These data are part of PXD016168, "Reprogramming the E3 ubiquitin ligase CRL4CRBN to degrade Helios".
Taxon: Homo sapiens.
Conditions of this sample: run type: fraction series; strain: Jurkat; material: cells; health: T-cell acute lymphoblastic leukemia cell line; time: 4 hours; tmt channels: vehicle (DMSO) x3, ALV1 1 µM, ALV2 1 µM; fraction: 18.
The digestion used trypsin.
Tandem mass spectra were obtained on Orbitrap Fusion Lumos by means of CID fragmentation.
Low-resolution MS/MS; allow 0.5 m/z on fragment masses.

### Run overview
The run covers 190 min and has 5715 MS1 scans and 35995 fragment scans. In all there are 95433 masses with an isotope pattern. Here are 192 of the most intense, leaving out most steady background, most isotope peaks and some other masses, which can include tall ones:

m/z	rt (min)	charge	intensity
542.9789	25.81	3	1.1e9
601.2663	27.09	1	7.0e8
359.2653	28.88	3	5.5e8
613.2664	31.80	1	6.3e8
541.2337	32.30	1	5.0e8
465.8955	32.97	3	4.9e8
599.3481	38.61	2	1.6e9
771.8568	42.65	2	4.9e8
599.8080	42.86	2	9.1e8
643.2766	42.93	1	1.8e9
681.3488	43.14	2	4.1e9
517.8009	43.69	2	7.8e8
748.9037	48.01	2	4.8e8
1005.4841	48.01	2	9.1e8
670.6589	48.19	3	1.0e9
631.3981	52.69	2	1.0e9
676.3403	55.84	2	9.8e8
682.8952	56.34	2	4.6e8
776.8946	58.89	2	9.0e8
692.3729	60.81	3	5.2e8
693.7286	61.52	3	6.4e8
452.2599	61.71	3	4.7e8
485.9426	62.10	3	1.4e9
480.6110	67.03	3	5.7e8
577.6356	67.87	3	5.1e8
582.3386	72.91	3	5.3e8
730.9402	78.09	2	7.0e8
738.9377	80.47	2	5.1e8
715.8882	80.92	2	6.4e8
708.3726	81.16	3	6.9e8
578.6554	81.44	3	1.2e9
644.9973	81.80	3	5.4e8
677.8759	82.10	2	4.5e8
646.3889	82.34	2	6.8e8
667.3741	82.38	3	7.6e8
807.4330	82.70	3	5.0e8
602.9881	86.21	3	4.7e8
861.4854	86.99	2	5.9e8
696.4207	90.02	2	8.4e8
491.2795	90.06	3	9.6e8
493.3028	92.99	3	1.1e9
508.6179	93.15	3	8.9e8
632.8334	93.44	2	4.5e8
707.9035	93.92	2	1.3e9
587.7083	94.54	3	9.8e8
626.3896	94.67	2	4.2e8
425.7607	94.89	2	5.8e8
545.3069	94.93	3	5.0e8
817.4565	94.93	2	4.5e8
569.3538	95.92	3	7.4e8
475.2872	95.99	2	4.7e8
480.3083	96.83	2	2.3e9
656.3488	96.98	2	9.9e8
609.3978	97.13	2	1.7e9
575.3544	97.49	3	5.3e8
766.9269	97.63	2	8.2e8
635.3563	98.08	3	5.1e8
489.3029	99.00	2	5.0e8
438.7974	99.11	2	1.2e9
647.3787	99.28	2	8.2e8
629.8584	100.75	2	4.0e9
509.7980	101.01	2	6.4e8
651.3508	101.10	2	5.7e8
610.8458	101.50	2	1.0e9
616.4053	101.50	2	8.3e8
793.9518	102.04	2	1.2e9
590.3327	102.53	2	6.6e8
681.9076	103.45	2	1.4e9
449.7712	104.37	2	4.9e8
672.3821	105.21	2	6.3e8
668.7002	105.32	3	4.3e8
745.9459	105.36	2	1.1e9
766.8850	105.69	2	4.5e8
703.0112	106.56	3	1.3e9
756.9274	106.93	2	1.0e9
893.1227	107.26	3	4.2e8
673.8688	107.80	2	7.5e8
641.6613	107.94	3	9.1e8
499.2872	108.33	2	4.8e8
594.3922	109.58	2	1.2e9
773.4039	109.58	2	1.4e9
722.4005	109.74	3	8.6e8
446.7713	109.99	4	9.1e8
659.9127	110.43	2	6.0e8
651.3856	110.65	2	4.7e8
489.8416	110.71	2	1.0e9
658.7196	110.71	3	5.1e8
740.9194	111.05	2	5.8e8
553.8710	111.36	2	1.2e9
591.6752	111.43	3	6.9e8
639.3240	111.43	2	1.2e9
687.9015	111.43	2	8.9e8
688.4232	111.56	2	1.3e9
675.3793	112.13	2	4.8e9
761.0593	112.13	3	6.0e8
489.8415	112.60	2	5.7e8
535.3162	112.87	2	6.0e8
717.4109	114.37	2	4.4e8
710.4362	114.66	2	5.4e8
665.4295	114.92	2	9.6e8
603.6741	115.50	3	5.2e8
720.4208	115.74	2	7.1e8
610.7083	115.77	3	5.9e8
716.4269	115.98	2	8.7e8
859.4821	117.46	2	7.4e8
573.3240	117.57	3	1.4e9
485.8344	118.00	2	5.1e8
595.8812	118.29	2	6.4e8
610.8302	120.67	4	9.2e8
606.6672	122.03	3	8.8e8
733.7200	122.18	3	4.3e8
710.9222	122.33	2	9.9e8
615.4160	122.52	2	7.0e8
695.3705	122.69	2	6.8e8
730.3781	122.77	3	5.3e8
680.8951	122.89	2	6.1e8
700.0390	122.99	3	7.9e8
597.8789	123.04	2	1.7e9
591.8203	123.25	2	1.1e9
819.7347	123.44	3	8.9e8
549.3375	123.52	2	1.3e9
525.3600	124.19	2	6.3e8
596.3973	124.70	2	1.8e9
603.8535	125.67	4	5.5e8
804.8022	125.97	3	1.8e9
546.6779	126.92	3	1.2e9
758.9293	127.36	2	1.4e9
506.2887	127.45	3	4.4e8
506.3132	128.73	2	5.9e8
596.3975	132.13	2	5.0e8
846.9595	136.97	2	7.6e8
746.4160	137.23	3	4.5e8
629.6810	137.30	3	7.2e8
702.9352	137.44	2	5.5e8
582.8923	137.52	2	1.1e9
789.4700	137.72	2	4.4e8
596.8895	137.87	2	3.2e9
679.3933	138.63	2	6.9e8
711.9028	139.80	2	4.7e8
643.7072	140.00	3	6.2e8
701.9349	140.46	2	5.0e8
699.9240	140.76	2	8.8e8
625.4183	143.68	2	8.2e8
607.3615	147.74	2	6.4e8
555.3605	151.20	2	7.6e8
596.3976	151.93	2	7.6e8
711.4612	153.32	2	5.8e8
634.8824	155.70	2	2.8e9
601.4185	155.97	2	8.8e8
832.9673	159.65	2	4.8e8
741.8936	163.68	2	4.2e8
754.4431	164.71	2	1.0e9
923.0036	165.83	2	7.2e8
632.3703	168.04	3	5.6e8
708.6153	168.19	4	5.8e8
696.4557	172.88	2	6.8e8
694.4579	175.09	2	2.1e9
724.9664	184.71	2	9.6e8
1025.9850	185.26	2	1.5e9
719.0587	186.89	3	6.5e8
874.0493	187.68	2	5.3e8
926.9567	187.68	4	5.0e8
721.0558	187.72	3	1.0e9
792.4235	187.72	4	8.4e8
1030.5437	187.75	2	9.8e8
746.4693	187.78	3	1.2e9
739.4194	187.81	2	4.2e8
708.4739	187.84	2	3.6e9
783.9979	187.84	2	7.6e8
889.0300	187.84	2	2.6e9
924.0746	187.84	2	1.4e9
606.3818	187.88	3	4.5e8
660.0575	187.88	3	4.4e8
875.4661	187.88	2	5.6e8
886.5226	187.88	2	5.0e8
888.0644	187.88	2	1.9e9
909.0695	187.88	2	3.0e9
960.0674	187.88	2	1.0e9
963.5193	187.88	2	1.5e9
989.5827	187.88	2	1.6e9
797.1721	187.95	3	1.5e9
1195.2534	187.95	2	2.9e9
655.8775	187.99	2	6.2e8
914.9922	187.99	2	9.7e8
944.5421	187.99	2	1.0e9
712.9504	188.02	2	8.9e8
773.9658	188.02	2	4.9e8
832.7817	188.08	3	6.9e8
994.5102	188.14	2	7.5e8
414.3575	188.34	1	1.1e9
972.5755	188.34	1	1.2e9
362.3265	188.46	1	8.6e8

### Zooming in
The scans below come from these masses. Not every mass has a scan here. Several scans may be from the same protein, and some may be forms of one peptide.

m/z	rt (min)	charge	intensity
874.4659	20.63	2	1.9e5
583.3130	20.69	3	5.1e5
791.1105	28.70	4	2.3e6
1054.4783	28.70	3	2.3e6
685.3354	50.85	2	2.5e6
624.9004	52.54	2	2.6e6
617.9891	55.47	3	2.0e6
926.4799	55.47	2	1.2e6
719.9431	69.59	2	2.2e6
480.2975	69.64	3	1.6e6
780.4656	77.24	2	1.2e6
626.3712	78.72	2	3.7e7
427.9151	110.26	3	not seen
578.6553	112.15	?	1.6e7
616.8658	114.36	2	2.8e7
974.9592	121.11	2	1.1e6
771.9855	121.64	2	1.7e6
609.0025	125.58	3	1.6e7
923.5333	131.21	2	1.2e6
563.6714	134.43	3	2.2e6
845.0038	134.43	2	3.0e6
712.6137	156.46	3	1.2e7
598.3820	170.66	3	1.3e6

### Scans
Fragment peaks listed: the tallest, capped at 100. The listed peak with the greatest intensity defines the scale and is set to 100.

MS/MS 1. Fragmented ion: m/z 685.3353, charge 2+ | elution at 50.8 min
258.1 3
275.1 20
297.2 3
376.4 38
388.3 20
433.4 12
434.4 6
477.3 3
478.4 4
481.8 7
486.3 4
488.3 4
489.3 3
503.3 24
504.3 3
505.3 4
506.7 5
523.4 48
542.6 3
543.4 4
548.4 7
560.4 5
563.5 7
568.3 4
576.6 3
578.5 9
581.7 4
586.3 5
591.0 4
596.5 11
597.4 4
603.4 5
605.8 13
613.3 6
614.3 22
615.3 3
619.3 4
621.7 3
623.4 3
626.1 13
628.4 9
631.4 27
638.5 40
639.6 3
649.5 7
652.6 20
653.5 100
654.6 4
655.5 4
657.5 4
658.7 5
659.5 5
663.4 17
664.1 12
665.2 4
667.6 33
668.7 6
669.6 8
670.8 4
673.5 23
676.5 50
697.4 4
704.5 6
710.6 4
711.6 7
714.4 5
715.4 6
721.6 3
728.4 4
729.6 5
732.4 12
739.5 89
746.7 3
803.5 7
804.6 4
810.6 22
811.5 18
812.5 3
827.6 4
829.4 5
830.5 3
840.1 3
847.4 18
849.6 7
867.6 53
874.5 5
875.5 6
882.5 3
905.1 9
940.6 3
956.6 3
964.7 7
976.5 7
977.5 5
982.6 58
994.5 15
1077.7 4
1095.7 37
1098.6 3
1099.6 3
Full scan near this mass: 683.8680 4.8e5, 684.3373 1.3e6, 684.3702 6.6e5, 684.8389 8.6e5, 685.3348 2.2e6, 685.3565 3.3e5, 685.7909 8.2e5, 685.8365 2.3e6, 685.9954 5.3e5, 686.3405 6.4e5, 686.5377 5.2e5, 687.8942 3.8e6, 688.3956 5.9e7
Interpreted peaks:
376.4,y1 +K[+229.1629]
523.4,y2 +F
638.5,y3 +D
739.5,y4 +T
810.6,y5 +A
867.6,y6 +G
982.6,y7 +D
1095.7,y8 +L
628.4,y9²⁺ +C[+57.0215]
275.1,b2 +NC[+57.0215]
388.3,b3 +L
503.3,b4 +D
560.4,b5 +G
631.4,b6 +A
732.4,b7 +T
847.4,b8 +D
994.5,b9 +F
849.6,y6-H2O
964.7,y7-H2O
1077.7,y8-H2O
258.1,b2-NH3
486.3,b4-NH3
543.4,b5-NH3
613.3,b6-H2O
614.3,b6-NH3
714.4,b7-H2O
715.4,b7-NH3
829.4,b8-H2O
976.5,b9-H2O
676.5,precursor-H2O²⁺
504.3,b4+i
615.3,b6-NH3+i
639.6,y3+i
Suggested sequence: NC[+57.0215]LDGATDFK[+229.1629] 99%
Source protein: Protein FAN (NSMAF, Q92636)

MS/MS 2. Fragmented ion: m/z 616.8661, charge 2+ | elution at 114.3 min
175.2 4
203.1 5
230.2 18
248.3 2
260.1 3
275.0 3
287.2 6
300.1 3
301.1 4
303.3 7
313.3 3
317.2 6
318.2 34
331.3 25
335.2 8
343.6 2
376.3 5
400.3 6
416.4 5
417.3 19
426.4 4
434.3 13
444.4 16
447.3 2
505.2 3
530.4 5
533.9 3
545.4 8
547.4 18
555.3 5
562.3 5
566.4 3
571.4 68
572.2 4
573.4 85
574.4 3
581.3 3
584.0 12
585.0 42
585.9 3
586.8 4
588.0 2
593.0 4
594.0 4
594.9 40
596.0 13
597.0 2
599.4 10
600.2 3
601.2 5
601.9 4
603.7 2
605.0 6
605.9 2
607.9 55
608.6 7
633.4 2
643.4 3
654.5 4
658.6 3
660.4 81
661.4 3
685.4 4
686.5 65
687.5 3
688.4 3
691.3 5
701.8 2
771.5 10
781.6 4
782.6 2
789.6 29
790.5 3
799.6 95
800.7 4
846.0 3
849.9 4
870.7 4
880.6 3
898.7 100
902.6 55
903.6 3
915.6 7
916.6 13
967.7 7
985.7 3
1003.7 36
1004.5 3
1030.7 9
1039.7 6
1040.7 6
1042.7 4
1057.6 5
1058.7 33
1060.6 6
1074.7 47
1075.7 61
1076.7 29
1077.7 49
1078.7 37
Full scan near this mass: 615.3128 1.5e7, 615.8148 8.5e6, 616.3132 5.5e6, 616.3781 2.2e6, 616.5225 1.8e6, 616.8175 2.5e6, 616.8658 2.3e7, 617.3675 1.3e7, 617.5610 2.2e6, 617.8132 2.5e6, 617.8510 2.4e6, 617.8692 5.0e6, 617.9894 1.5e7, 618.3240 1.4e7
Interpreted peaks:
175.2,y1 +R
335.2,y2 +C[+57.0215]
434.3,y3 +V
547.4,y4 +L
660.4,y5 +L
789.6,y6 +E
902.6,y7 +L
331.3,b1 +[+229.1629]-T
444.4,b2 +L
573.4,b3 +E
686.5,b4 +L
799.6,b5 +L
898.7,b6 +V
1058.7,b7 +C[+57.0215]
317.2,y2-H2O
318.2,y2-NH3
417.3,y3-NH3
643.4,y5-NH3
426.4,b2-H2O
781.6,b5-H2O
880.6,b6-H2O
1040.7,b7-H2O
303.3,a1
416.4,a2
545.4,a3
1030.7,a7
771.5,a5 or y6-H2O
607.9,precursor-H2O²⁺
574.4,b3+i
661.4,y5+i
687.5,b4+i
782.6,b5-H2O+i
790.5,y6+i
800.7,b5+i
903.6,y7+i
Suggested sequence: [+229.1629]-TLELLVC[+57.0215]R 99%
Source protein: Fanconi anemia group D2 protein (FANCD2, Q9BXW9)

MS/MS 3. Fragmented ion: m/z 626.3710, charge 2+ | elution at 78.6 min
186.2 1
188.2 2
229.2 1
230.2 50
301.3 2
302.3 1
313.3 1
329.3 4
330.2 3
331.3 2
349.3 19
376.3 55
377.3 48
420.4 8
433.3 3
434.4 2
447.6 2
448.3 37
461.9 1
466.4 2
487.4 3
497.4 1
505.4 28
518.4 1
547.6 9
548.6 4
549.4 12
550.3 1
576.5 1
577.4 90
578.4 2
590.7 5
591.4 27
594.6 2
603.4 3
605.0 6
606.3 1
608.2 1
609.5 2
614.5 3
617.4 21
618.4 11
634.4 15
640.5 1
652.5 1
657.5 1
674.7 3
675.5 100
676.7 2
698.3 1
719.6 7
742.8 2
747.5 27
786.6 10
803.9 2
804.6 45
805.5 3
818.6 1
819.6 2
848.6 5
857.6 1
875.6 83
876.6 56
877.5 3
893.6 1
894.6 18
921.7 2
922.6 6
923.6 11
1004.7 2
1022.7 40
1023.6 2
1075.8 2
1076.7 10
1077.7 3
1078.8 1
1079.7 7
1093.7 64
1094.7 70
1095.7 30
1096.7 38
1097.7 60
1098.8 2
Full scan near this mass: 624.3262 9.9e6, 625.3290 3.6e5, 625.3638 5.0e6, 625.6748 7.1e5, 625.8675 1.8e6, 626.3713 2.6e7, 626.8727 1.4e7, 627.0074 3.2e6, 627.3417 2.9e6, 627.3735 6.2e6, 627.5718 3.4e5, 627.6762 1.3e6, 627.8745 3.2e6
Interpreted peaks:
376.3,y1 +K[+229.1629]
505.4,y2 +E
675.5,y4 +GL
804.6,y5 +E
875.6,y6 +A
448.3,b2 +[+229.1629]-FA
577.4,b3 +E
634.4,b4 +G
747.5,b5 +L
487.4,y2-H2O
329.3,y4-H2O²⁺
786.6,y5-H2O
349.3,a1
420.4,a2
549.4,a3
719.6,a5
848.6,a6
617.4,precursor-H2O²⁺
578.4,b3+i
676.7,y4+i
805.5,y5+i
Suggested sequence: [+229.1629]-FAEGLEK[+229.1629] 99%
Source protein: Rho GTPase-activating protein 45 (ARHGAP45, Q92619)

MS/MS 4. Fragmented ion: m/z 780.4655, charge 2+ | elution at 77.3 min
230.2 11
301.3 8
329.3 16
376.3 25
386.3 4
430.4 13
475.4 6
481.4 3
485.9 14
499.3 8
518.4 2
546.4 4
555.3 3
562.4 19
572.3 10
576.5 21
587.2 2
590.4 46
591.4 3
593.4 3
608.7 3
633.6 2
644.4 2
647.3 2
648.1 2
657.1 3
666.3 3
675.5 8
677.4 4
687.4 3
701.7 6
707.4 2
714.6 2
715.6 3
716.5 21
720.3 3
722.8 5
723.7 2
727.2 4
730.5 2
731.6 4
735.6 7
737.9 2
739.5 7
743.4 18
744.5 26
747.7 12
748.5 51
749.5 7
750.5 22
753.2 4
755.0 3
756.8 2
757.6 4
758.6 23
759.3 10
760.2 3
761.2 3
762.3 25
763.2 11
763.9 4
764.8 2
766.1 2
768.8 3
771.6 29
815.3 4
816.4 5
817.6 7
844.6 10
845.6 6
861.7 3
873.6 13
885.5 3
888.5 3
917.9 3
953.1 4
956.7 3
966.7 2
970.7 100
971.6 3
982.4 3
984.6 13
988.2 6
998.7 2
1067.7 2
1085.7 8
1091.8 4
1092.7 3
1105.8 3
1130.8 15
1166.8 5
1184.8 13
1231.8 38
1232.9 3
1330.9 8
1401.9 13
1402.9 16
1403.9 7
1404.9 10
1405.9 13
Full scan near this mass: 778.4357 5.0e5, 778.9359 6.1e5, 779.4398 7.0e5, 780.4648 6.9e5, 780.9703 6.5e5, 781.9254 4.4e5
Interpreted peaks:
376.3,y1 +K[+229.1629]
475.4,y2 +V
576.5,y3 +T
675.5,y4 +V
873.6,y6 +PT
970.7,y7 +P
485.9,y7²⁺
1130.8,y8 +C[+57.0215]
1231.8,y9 +T
329.3,b1 +[+229.1629]-V
430.4,b2 +T
590.4,b3 +C[+57.0215]
687.4,b4 +P
885.5,b6 +PT
984.6,b7 +V
1085.7,b8 +T
1184.8,b9 +V
758.6,y5-H2O
572.3,b3-H2O
1067.7,b8-H2O
1166.8,b9-H2O
301.3,a1
562.4,a3
771.6,precursor-H2O²⁺
591.4,b3+i
971.6,y7+i
1232.9,y9+i
Suggested sequence: [+229.1629]-VTC[+57.0215]PPTVTVK[+229.1629] 99%
Source protein: Lysine-specific demethylase 5D (KDM5D, Q9BY66)

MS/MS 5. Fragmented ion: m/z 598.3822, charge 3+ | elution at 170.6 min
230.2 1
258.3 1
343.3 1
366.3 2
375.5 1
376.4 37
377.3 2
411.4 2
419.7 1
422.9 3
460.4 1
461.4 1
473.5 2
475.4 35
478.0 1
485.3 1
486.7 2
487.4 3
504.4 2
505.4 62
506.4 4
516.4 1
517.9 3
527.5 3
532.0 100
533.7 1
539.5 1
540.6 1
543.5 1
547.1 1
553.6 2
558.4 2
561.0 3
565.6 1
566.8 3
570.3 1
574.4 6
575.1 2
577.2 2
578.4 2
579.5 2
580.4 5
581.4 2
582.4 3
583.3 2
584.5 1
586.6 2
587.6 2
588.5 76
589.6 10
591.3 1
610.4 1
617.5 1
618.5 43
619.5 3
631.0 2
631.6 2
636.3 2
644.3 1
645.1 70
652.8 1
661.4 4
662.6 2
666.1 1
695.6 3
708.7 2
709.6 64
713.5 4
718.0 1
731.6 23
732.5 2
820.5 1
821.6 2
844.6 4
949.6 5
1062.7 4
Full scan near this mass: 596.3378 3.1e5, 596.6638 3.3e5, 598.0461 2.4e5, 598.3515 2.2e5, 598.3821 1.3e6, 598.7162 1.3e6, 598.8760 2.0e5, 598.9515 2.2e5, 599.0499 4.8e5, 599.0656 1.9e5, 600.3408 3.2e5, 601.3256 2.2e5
Interpreted peaks:
376.4,y1 +K[+229.1629]
505.4,y2 +E
618.5,y3 +L
731.6,y4 +I
844.6,y5 +I
422.9,y5²⁺
821.6,b5
411.4,b5²⁺
949.6,b6 +Q
475.4,b6²⁺
1062.7,b7 +I
532.0,b7²⁺
588.5,b8²⁺ +I
645.1,b9²⁺ +L
709.6,b10²⁺ +E
713.5,y4-H2O
377.3,y1+i
506.4,y2+i
619.5,y3+i
732.5,y4+i
Suggested sequence: [+229.1629]-HIVELQIILEK[+229.1629] 98%
Source protein: Fanconi anemia group D2 protein (FANCD2, Q9BXW9)

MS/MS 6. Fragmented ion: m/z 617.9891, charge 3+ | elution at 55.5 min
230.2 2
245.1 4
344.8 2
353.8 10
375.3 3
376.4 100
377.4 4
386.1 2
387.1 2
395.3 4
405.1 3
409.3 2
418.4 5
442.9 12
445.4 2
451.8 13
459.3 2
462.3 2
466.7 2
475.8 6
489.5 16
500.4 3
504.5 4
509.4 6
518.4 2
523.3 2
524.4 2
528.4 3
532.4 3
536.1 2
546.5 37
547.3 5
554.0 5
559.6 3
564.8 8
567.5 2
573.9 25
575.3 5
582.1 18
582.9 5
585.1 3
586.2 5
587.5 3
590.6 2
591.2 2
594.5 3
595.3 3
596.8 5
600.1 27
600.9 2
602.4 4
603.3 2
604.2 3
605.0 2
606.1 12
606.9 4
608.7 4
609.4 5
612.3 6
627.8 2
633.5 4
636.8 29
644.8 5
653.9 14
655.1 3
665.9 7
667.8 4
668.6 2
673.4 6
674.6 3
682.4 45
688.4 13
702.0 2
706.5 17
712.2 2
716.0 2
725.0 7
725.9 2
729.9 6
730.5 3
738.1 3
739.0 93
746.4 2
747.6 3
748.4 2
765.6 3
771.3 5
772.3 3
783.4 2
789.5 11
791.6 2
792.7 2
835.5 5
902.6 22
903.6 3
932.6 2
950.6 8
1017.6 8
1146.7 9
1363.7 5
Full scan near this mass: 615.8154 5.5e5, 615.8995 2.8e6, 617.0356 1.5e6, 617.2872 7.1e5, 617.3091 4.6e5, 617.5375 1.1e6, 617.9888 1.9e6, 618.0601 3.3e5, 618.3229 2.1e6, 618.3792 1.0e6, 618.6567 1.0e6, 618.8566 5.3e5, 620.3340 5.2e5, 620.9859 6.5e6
Interpreted peaks:
376.4,y1 +K[+229.1629]
489.5,y2 +L
546.5,y3 +G
706.5,y4 +C[+57.0215]
353.8,y4²⁺
835.5,y5 +E
950.6,y6 +D
475.8,y6²⁺
532.4,y7²⁺ +L
445.4,b2 +[+229.1629]-SQ
688.4,b5 +GGE
789.5,b6 +T
395.3,b6²⁺
902.6,b7 +L
451.8,b7²⁺
1017.6,b8 +D
509.4,b8²⁺
1146.7,b9 +E
653.9,b10²⁺ +C[+57.0215]
1363.7,b11 +G
682.4,b11²⁺
739.0,b12²⁺ +L
442.9,b7-H2O²⁺
573.9,b9²⁺ or y8-H2O²⁺
377.4,y1+i
547.3,y3+i
903.6,b7+i
Suggested sequence: [+229.1629]-SQGGETLDEC[+57.0215]GLK[+229.1629] 99%
Source protein: DmX-like protein 1 (DMXL1, Q9Y485)

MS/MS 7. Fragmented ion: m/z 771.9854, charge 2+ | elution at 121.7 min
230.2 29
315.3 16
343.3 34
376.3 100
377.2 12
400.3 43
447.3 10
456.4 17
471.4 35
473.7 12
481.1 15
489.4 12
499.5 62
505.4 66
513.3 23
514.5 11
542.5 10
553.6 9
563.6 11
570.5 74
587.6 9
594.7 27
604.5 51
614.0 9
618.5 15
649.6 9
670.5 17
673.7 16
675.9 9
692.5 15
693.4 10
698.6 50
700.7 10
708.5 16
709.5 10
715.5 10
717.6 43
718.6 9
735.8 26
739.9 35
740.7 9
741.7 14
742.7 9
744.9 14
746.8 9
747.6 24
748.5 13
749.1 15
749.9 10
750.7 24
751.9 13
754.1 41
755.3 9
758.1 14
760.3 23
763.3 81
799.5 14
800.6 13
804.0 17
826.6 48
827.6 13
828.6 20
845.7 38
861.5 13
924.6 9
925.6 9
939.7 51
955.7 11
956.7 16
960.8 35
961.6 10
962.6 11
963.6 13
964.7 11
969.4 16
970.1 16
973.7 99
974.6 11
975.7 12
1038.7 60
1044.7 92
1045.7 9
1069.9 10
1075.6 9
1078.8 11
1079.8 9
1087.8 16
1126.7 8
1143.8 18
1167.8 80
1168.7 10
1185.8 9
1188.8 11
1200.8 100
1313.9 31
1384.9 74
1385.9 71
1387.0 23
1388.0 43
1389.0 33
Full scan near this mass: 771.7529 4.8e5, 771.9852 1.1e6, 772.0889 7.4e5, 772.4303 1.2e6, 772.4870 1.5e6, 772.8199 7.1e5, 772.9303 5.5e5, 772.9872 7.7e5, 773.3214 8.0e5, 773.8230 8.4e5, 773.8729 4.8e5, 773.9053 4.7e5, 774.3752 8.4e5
Interpreted peaks:
376.3,y1 +K[+229.1629]
505.4,y2 +E
604.5,y3 +V
717.6,y4 +L
845.7,y5 +Q
973.7,y6 +Q
1044.7,y7 +A
1143.8,y8 +V
1200.8,y9 +G
343.3,b1 +[+229.1629]-L
400.3,b2 +G
499.5,b3 +V
570.5,b4 +A
698.6,b5 +Q
826.6,b6 +Q
939.7,b7 +L
1038.7,b8 +V
1167.8,b9 +E
828.6,y5-NH3
955.7,y6-H2O
956.7,y6-NH3
315.3,a1
471.4,a3
542.5,a4
763.3,precursor-H2O²⁺
377.2,y1+i
718.6,y4+i
974.6,y6+i
1045.7,y7+i
1168.7,b9+i
Suggested sequence: [+229.1629]-LGVAQQLVEK[+229.1629] 99%
Source protein: Ankyrin repeat and SAM domain-containing protein 6 (ANKS6, Q68DC2)

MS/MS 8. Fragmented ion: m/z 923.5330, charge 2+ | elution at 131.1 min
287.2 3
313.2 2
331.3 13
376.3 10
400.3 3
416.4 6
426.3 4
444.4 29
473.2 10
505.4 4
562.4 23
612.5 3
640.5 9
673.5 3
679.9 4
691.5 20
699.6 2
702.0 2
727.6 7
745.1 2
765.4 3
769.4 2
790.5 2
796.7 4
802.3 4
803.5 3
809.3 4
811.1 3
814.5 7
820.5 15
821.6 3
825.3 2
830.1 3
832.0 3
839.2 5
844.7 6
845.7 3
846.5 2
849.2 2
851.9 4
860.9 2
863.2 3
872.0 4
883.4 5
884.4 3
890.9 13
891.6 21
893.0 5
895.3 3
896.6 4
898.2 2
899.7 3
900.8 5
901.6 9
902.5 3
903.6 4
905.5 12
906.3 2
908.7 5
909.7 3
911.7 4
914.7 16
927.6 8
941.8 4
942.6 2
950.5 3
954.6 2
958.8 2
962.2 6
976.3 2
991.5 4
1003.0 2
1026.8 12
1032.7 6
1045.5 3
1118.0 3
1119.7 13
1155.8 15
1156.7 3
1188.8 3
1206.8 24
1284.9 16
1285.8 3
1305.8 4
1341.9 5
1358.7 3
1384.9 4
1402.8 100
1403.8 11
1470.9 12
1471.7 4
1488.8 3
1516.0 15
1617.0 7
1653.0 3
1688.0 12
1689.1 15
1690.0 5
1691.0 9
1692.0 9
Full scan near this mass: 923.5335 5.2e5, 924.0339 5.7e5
Interpreted peaks:
376.3,y1 +K[+229.1629]
505.4,y2 +E
562.4,y3 +G
691.5,y4 +E
820.5,y5 +E
1032.7,y7 +LV
1119.7,y8 +S
1206.8,y9 +S
1305.8,y10 +V
1402.8,y11 +P
702.0,y11²⁺
1516.0,y12 +L
331.3,b1 +[+229.1629]-T
444.4,b2 +L
640.5,b4 +PV
727.6,b5 +S
814.5,b6 +S
927.6,b7 +L
1026.8,b8 +V
1155.8,b9 +E
1284.9,b10 +E
1341.9,b11 +G
1470.9,b12 +E
673.5,y4-H2O
901.6,y6-H2O
1188.8,y9-H2O
1384.9,y11-H2O
426.3,b2-H2O
416.4,a2
612.5,a4
699.6,a5
899.7,a7
914.7,precursor-H2O²⁺
821.6,y5+i
902.5,y6-H2O+i
1156.7,b9+i
1285.8,b10+i
1403.8,y11+i
Suggested sequence: [+229.1629]-TLPVSSLVEEGEK[+229.1629] 99%
Source protein: DmX-like protein 1 (DMXL1, Q9Y485)

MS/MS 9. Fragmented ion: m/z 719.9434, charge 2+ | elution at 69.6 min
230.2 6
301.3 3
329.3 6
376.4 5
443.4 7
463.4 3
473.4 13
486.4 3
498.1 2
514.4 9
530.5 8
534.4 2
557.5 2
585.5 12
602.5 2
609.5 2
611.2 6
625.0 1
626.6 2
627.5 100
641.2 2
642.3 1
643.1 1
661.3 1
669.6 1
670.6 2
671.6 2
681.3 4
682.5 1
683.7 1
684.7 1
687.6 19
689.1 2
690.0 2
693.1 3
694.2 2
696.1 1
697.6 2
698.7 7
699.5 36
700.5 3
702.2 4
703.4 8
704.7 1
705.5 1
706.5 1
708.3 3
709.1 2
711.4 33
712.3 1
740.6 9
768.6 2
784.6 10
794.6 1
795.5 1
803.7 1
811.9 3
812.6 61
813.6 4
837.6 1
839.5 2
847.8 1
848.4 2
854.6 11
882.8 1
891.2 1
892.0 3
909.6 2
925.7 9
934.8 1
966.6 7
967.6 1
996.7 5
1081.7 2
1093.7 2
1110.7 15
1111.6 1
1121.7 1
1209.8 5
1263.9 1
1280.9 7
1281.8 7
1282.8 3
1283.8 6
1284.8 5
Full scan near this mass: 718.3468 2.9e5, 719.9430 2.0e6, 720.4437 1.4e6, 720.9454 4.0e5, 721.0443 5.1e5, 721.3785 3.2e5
Interpreted peaks:
376.4,y1 +K[+229.1629]
473.4,y2 +P
530.5,y3 +G
627.5,y4 +P
740.6,y5 +L
854.6,y6 +N
925.7,y7 +A
463.4,y7²⁺
996.7,y8 +A
1110.7,y9 +N
329.3,b1 +[+229.1629]-V
443.4,b2 +N
514.4,b3 +A
585.5,b4 +A
699.5,b5 +N
812.6,b6 +L
909.6,b7 +P
966.6,b8 +G
301.3,a1
486.4,a3
671.6,a5
784.6,a6
711.4,precursor-H2O²⁺
700.5,b5+i
813.6,b6+i
967.6,b8+i
1111.6,y9+i
Suggested sequence: [+229.1629]-VNAANLPGPK[+229.1629] 99%
Source protein: Terminal uridylyltransferase 4 (TUT4, Q5TAX3)

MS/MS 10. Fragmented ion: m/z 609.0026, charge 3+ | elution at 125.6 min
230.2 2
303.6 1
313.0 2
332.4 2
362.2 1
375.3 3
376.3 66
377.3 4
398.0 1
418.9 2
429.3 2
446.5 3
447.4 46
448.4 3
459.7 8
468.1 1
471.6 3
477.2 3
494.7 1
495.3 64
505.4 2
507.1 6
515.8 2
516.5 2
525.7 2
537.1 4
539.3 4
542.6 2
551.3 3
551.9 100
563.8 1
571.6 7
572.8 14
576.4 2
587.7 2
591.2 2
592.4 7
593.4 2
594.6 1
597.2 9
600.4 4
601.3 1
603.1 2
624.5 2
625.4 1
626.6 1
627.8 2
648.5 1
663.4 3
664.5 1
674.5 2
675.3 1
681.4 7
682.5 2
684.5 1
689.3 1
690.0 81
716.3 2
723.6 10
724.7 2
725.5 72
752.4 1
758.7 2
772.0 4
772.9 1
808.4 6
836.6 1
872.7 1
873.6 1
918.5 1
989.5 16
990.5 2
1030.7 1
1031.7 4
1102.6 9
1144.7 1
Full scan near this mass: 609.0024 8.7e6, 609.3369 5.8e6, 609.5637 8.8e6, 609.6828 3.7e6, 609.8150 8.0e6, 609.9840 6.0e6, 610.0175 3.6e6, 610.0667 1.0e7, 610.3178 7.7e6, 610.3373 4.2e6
Interpreted peaks:
376.3,y1 +K[+229.1629]
447.4,y2 +A
723.6,y4 +LY
597.2,y9²⁺
576.4,b3 +[+229.1629]-C[+57.0215]EG
989.5,b8
495.3,b8²⁺
1102.6,b9 +L
551.9,b9²⁺
690.0,b11²⁺ +LY
725.5,b12²⁺ +A
429.3,y2-H2O
592.4,y3-H2O
377.3,y1+i
448.4,y2+i
593.4,y3-H2O+i
724.7,y4+i
990.5,b8+i
Suggested sequence: [+229.1629]-C[+57.0215]EGGVDAALLYAK[+229.1629] 99%
Source protein: Rho GTPase-activating protein 45 (ARHGAP45, Q92619)

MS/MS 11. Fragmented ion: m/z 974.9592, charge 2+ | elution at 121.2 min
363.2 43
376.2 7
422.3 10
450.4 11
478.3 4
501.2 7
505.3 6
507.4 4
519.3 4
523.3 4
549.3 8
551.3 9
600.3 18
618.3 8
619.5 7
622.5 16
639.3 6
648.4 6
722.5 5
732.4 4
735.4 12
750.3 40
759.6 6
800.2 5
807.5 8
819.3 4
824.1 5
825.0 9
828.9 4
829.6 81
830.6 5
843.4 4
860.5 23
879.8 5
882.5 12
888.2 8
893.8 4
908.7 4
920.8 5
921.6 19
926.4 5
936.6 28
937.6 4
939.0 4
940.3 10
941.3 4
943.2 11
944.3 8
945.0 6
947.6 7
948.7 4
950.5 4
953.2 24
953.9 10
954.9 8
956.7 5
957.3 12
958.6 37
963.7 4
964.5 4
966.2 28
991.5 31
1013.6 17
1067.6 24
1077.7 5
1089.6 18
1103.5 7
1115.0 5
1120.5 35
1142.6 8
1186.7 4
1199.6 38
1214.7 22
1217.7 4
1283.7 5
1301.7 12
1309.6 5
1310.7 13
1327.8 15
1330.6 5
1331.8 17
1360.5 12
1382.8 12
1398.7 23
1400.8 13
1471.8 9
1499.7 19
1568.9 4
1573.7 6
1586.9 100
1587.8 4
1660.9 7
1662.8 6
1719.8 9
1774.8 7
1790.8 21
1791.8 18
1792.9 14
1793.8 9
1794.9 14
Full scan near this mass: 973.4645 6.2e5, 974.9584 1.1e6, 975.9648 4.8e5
Interpreted peaks:
363.2,y3 +MGR
478.3,y4 +D
549.3,y5 +A
648.4,y6 +V
735.4,y7 +S
882.5,y8 +F
1013.6,y9 +M
507.4,y9²⁺
1142.6,y10 +E
1199.6,y11 +G
600.3,y11²⁺
1327.8,y12 +Q
1398.7,y13 +A
1499.7,y14 +T
1662.8,y15 +Y
450.4,b2 +[+229.1629]-GY
551.3,b3 +T
622.5,b4 +A
807.5,b6 +QG
936.6,b7 +E
1067.6,b8 +M
1214.7,b9 +F
1301.7,b10 +S
1400.8,b11 +V
1471.8,b12 +A
1586.9,b13 +D
1774.8,b15 +MG
1309.6,y12-H2O
1310.7,y12-NH3
1283.7,b10-H2O
1382.8,b11-H2O
1568.9,b13-H2O
422.3,a2
523.3,a3
722.5,a5
1186.7,a9
750.3,b5 or y14²⁺
966.2,precursor-H2O²⁺
937.6,b7+i
1587.8,b13+i
Suggested sequence: [+229.1629]-GYTAQGEMFSVADMGR 99%
Source protein: Actin maturation protease (ACTMAP, Q5BKX5)

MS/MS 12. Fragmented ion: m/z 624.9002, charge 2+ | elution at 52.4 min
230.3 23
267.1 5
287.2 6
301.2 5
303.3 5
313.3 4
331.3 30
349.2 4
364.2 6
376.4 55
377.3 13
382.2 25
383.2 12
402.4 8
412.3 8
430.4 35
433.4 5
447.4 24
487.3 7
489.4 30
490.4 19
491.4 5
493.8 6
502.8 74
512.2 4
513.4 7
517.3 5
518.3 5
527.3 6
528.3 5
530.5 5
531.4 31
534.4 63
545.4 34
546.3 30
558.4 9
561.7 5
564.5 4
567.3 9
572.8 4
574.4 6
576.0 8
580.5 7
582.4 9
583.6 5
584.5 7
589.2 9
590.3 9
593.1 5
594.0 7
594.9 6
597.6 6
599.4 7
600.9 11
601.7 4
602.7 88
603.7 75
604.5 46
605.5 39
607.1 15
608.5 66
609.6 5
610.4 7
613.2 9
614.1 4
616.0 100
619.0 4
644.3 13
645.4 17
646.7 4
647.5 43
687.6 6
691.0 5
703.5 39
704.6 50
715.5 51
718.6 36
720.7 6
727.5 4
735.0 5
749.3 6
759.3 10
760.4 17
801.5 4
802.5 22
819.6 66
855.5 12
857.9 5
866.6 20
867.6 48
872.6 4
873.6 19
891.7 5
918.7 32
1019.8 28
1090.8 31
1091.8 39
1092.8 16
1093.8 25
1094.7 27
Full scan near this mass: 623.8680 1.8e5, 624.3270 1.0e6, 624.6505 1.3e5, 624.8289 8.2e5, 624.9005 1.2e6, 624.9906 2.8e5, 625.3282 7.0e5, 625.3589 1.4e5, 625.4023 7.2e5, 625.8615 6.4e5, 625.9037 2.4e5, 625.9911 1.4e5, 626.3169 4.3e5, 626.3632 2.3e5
Interpreted peaks:
376.4,y1 +K[+229.1629]
447.4,y2 +A
534.4,y3 +S
647.5,y4 +I
718.6,y5 +A
819.6,y6 +T
918.7,y7 +V
331.3,b1 +[+229.1629]-T
430.4,b2 +V
531.4,b3 +T
715.5,b5 +AI
802.5,b6 +S
873.6,b7 +A
412.3,b2-H2O
513.4,b3-H2O
584.5,b4-H2O
855.5,b7-H2O
303.3,a1
402.4,a2
687.6,a5
616.0,precursor-H2O²⁺
377.3,y1+i
Suggested sequence: [+229.1629]-TVTAISAK[+229.1629] 99%
Source protein: Fanconi anemia group D2 protein (FANCD2, Q9BXW9)

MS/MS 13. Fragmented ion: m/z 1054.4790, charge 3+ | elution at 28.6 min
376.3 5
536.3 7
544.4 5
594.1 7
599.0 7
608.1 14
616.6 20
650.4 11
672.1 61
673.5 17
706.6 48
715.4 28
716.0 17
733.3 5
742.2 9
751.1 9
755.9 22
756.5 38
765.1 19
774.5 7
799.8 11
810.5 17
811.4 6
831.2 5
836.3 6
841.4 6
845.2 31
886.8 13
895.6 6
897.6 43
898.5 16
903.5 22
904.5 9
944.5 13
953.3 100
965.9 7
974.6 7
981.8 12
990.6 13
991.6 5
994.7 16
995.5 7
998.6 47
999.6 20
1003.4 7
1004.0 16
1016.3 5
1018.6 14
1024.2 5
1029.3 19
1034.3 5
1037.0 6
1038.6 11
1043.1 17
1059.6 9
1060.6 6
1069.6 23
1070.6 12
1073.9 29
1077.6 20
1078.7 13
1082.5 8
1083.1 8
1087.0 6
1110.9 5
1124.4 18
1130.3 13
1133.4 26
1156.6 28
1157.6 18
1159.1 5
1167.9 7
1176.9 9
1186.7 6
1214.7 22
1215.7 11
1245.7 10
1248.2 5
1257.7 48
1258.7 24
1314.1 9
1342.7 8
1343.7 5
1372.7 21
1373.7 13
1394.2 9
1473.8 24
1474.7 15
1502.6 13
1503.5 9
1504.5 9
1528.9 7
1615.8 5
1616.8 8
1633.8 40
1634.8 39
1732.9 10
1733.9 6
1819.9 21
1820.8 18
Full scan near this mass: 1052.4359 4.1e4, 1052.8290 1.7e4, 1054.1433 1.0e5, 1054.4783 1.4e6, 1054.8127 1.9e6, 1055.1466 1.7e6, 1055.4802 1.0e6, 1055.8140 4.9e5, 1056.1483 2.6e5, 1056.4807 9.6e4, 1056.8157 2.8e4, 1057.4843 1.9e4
Interpreted peaks:
376.3,y1 +K[+229.1629]
536.3,y2 +C[+57.0215]
650.4,y3 +N
810.5,y4 +C[+57.0215]
897.6,y5 +S
998.6,y6 +T
1069.6,y7 +A
1156.6,y8 +S
1257.7,y9 +T
1372.7,y10 +D
1473.8,y11 +T
1633.8,y12 +C[+57.0215]
1732.9,y13 +V
1819.9,y14 +S
974.6,y15²⁺ +Q
1043.1,y16²⁺ +H
1130.3,y18²⁺ +SS
544.4,b3 +[+229.1629]-SNL
673.5,b4 +E
774.5,b5 +T
903.5,b6 +E
990.6,b7 +S
1077.6,b8 +S
1214.7,b9 +H
608.1,b9²⁺
1342.7,b10 +Q
672.1,b10²⁺
715.4,b11²⁺ +S
1528.9,b12 +V
765.1,b12²⁺
845.2,b13²⁺ +C[+57.0215]
895.6,b14²⁺ +T
953.3,b15²⁺ +D
1003.4,b16²⁺ +T
1082.5,b18²⁺ +SA
1133.4,b19²⁺ +T
1176.9,b20²⁺ +S
1615.8,y12-H2O
1616.8,y12-NH3
1059.6,b8-H2O
706.6,b11-H2O²⁺
994.7,b16-H2O²⁺
1186.7,a9
811.4,y4+i
898.5,y5+i
904.5,b6+i
991.6,b7+i
999.6,y6+i
1070.6,y7+i
1078.7,b8+i
1157.6,y8+i
1215.7,b9+i
1258.7,y9+i
1343.7,b10+i
1373.7,y10+i
1474.7,y11+i
1634.8,y12+i
1733.9,y13+i
1820.8,y14+i
Suggested sequence: [+229.1629]-SNLETESSHQSVC[+57.0215]TDTSATSC[+57.0215]NC[+57.0215]K[+229.1629] 99%
Source protein: Terminal uridylyltransferase 4 (TUT4, Q5TAX3)

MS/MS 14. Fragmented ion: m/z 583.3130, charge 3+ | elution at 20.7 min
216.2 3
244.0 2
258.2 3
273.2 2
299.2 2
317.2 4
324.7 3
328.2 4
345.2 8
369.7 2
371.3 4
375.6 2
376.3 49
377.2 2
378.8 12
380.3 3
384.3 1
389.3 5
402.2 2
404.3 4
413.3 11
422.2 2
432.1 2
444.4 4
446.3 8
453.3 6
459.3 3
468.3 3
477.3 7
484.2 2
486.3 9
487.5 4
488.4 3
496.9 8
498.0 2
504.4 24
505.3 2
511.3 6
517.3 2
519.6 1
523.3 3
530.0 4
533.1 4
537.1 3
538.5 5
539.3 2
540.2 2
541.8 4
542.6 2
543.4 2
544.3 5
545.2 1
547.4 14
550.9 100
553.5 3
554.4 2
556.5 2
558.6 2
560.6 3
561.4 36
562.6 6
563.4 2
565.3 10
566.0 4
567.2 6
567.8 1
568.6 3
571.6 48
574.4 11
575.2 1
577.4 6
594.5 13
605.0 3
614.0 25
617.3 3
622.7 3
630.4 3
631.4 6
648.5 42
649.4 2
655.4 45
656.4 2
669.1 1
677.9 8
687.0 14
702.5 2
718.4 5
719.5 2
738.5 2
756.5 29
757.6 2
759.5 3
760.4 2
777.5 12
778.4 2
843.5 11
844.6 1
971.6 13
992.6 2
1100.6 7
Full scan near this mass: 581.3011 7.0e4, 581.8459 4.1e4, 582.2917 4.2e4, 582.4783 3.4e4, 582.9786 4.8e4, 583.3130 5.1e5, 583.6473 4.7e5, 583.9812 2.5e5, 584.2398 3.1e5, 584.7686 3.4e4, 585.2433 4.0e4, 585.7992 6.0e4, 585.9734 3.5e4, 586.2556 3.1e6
Interpreted peaks:
376.3,y1 +K[+229.1629]
504.4,y2 +Q
561.4,y3 +G
648.5,y4 +S
777.5,y5 +E
389.3,y5²⁺
453.3,y6²⁺ +Q
496.9,y7²⁺ +S
547.4,y8²⁺ +T
702.5,y12²⁺
345.2,b1 +[+229.1629]-D
402.2,b2 +G
459.3,b3 +G
655.4,b5 +PV
756.5,b6 +T
378.8,b6²⁺
843.5,b7 +S
971.6,b8 +Q
1100.6,b9 +E
550.9,b9²⁺
594.5,b10²⁺ +S
687.0,b12²⁺ +GQ
759.5,y5-H2O
413.3,b7-H2O²⁺
614.0,b11-H2O²⁺
486.3,b8²⁺ or y2-H2O
377.2,y1+i
505.3,y2+i
562.6,y3+i
649.4,y4+i
656.4,b5+i
757.6,b6+i
760.4,y5-H2O+i
778.4,y5+i
844.6,b7+i
Suggested sequence: [+229.1629]-DGGPVTSQESGQK[+229.1629] 99%
Source protein: Fanconi anemia group D2 protein (FANCD2, Q9BXW9)

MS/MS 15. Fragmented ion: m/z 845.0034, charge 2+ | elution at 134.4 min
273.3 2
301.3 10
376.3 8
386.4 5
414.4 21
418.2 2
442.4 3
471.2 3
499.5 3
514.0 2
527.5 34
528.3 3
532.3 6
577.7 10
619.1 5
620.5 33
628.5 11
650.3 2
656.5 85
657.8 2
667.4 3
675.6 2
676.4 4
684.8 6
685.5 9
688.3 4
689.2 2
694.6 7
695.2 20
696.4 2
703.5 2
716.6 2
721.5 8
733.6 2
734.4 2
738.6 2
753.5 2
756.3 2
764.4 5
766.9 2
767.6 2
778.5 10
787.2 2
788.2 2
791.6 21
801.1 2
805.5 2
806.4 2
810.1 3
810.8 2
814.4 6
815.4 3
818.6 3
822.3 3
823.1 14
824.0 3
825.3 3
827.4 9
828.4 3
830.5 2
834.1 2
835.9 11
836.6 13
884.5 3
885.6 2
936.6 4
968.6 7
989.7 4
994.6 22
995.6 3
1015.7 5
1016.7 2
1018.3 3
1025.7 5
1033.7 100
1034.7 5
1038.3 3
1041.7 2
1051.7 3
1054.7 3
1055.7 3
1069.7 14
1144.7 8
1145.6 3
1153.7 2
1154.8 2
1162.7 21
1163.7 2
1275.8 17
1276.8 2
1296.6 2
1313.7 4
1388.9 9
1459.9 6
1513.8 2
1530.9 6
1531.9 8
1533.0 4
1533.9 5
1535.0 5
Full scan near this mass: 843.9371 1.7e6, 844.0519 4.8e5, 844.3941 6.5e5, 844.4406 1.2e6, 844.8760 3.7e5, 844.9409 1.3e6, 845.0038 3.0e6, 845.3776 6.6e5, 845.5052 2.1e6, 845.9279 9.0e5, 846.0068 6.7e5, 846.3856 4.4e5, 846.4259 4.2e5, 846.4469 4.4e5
Interpreted peaks:
376.3,y1 +K[+229.1629]
620.5,y3 +PF
721.5,y4 +T
936.6,y6 +TN
1033.7,y7 +P
1162.7,y8 +E
1275.8,y9 +L
1388.9,y10 +L
695.2,y10²⁺
301.3,b1 +[+229.1629]-A
414.4,b2 +L
527.5,b3 +L
656.5,b4 +E
968.6,b7 +PTN
1069.7,b8 +T
1313.7,b10 +PF
703.5,y4-H2O
818.6,y5-NH3
1015.7,y7-H2O
1144.7,y8-H2O
1051.7,b8-H2O
273.3,a1
386.4,a2
499.5,a3
628.5,a4
835.9,precursor-H2O²⁺
528.3,b3+i
1034.7,y7+i
1145.6,y8-H2O+i
1163.7,y8+i
1276.8,y9+i
Suggested sequence: [+229.1629]-ALLEPTNTPFK[+229.1629] 99%
Source protein: DmX-like protein 1 (DMXL1, Q9Y485)

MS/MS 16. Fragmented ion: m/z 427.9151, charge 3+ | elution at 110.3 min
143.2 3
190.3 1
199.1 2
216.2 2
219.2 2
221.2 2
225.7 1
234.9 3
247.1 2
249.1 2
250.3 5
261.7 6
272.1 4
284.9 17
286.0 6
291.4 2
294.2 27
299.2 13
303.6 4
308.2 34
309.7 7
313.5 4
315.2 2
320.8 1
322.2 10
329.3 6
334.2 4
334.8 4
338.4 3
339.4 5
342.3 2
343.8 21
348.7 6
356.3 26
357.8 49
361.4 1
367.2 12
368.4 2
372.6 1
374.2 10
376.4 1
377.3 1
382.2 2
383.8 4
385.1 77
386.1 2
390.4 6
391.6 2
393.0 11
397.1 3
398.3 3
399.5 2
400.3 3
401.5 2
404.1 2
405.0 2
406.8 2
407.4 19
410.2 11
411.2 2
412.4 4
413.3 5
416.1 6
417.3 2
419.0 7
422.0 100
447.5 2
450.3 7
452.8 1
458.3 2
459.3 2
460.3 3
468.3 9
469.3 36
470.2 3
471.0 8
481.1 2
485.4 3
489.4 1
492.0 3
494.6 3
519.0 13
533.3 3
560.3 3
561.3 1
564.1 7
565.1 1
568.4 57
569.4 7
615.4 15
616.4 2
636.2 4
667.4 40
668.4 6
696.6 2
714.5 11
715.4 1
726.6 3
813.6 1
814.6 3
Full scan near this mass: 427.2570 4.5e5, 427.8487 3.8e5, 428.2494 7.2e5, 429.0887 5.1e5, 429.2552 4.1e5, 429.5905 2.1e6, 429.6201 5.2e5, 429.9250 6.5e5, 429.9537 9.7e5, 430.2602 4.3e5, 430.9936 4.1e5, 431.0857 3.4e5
Interpreted peaks:
322.2,y2 +FR
469.3,y3 +F
568.4,y4 +V
284.9,y4²⁺
667.4,y5 +V
814.6,y6 +F
367.2,b1 +[+229.1629]-H
468.3,b2 +T
615.4,b3 +F
308.2,b3²⁺
714.5,b4 +V
357.8,b4²⁺
407.4,b5²⁺ +V
422.0,precursor-H2O³⁺
368.4,b1+i
470.2,y3+i
569.4,y4+i
616.4,b3+i
668.4,y5+i
715.4,b4+i
Suggested sequence: [+229.1629]-HTFVVFFR 99%
Source protein: Fanconi anemia group D2 protein (FANCD2, Q9BXW9)

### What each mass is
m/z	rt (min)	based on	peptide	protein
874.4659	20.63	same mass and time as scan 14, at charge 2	[+229.1629]-DGGPVTSQESGQK[+229.1629]	FANCD2
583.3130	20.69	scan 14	[+229.1629]-DGGPVTSQESGQK[+229.1629]	FANCD2
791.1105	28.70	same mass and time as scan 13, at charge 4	[+229.1629]-SNLETESSHQSVC[+57.0215]TDTSATSC[+57.0215]NC[+57.0215]K[+229.1629]	TUT4
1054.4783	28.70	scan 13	[+229.1629]-SNLETESSHQSVC[+57.0215]TDTSATSC[+57.0215]NC[+57.0215]K[+229.1629]	TUT4
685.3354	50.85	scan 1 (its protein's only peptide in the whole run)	NC[+57.0215]LDGATDFK[+229.1629]	NSMAF (rests on one peptide)
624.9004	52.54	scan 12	[+229.1629]-TVTAISAK[+229.1629]	FANCD2
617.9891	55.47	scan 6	[+229.1629]-SQGGETLDEC[+57.0215]GLK[+229.1629]	DMXL1
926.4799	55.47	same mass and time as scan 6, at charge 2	[+229.1629]-SQGGETLDEC[+57.0215]GLK[+229.1629]	DMXL1
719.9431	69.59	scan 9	[+229.1629]-VNAANLPGPK[+229.1629]	TUT4
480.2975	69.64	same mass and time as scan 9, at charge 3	[+229.1629]-VNAANLPGPK[+229.1629]	TUT4
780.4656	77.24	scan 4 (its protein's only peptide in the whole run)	[+229.1629]-VTC[+57.0215]PPTVTVK[+229.1629]	KDM5D (rests on one peptide)
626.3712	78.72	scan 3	[+229.1629]-FAEGLEK[+229.1629]	ARHGAP45
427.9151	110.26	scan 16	[+229.1629]-HTFVVFFR	FANCD2
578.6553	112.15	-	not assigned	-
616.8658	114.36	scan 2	[+229.1629]-TLELLVC[+57.0215]R	FANCD2
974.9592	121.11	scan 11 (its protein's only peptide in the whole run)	[+229.1629]-GYTAQGEMFSVADMGR	ACTMAP (rests on one peptide)
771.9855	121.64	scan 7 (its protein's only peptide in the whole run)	[+229.1629]-LGVAQQLVEK[+229.1629]	ANKS6 (rests on one peptide)
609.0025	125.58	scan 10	[+229.1629]-C[+57.0215]EGGVDAALLYAK[+229.1629]	ARHGAP45
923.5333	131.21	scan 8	[+229.1629]-TLPVSSLVEEGEK[+229.1629]	DMXL1
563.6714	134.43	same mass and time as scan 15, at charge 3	[+229.1629]-ALLEPTNTPFK[+229.1629]	DMXL1
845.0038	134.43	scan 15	[+229.1629]-ALLEPTNTPFK[+229.1629]	DMXL1
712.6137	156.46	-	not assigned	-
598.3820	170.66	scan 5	[+229.1629]-HIVELQIILEK[+229.1629]	FANCD2

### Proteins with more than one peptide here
- Scans 2, 5, 12, 14 and 16: 5 peptides of Fanconi anemia group D2 protein (FANCD2, Q9BXW9). These scans cover residues 711-723, 818-828, 854-861, 1229-1236 and 1363-1370 of its 1451 residues.
- Scans 3 and 10: 2 peptides of Rho GTPase-activating protein 45 (ARHGAP45, Q92619). These scans cover residues 126-132 and 278-290 of its 1136 residues.
- Scans 6, 8 and 15: 3 peptides of DmX-like protein 1 (DMXL1, Q9Y485). These scans cover residues 1530-1542, 2376-2388 and 2572-2582 of its 3027 residues.
- Scans 9 and 13: 2 peptides of Terminal uridylyltransferase 4 (TUT4, Q5TAX3). These scans cover residues 75-84 and 854-877 of its 1644 residues.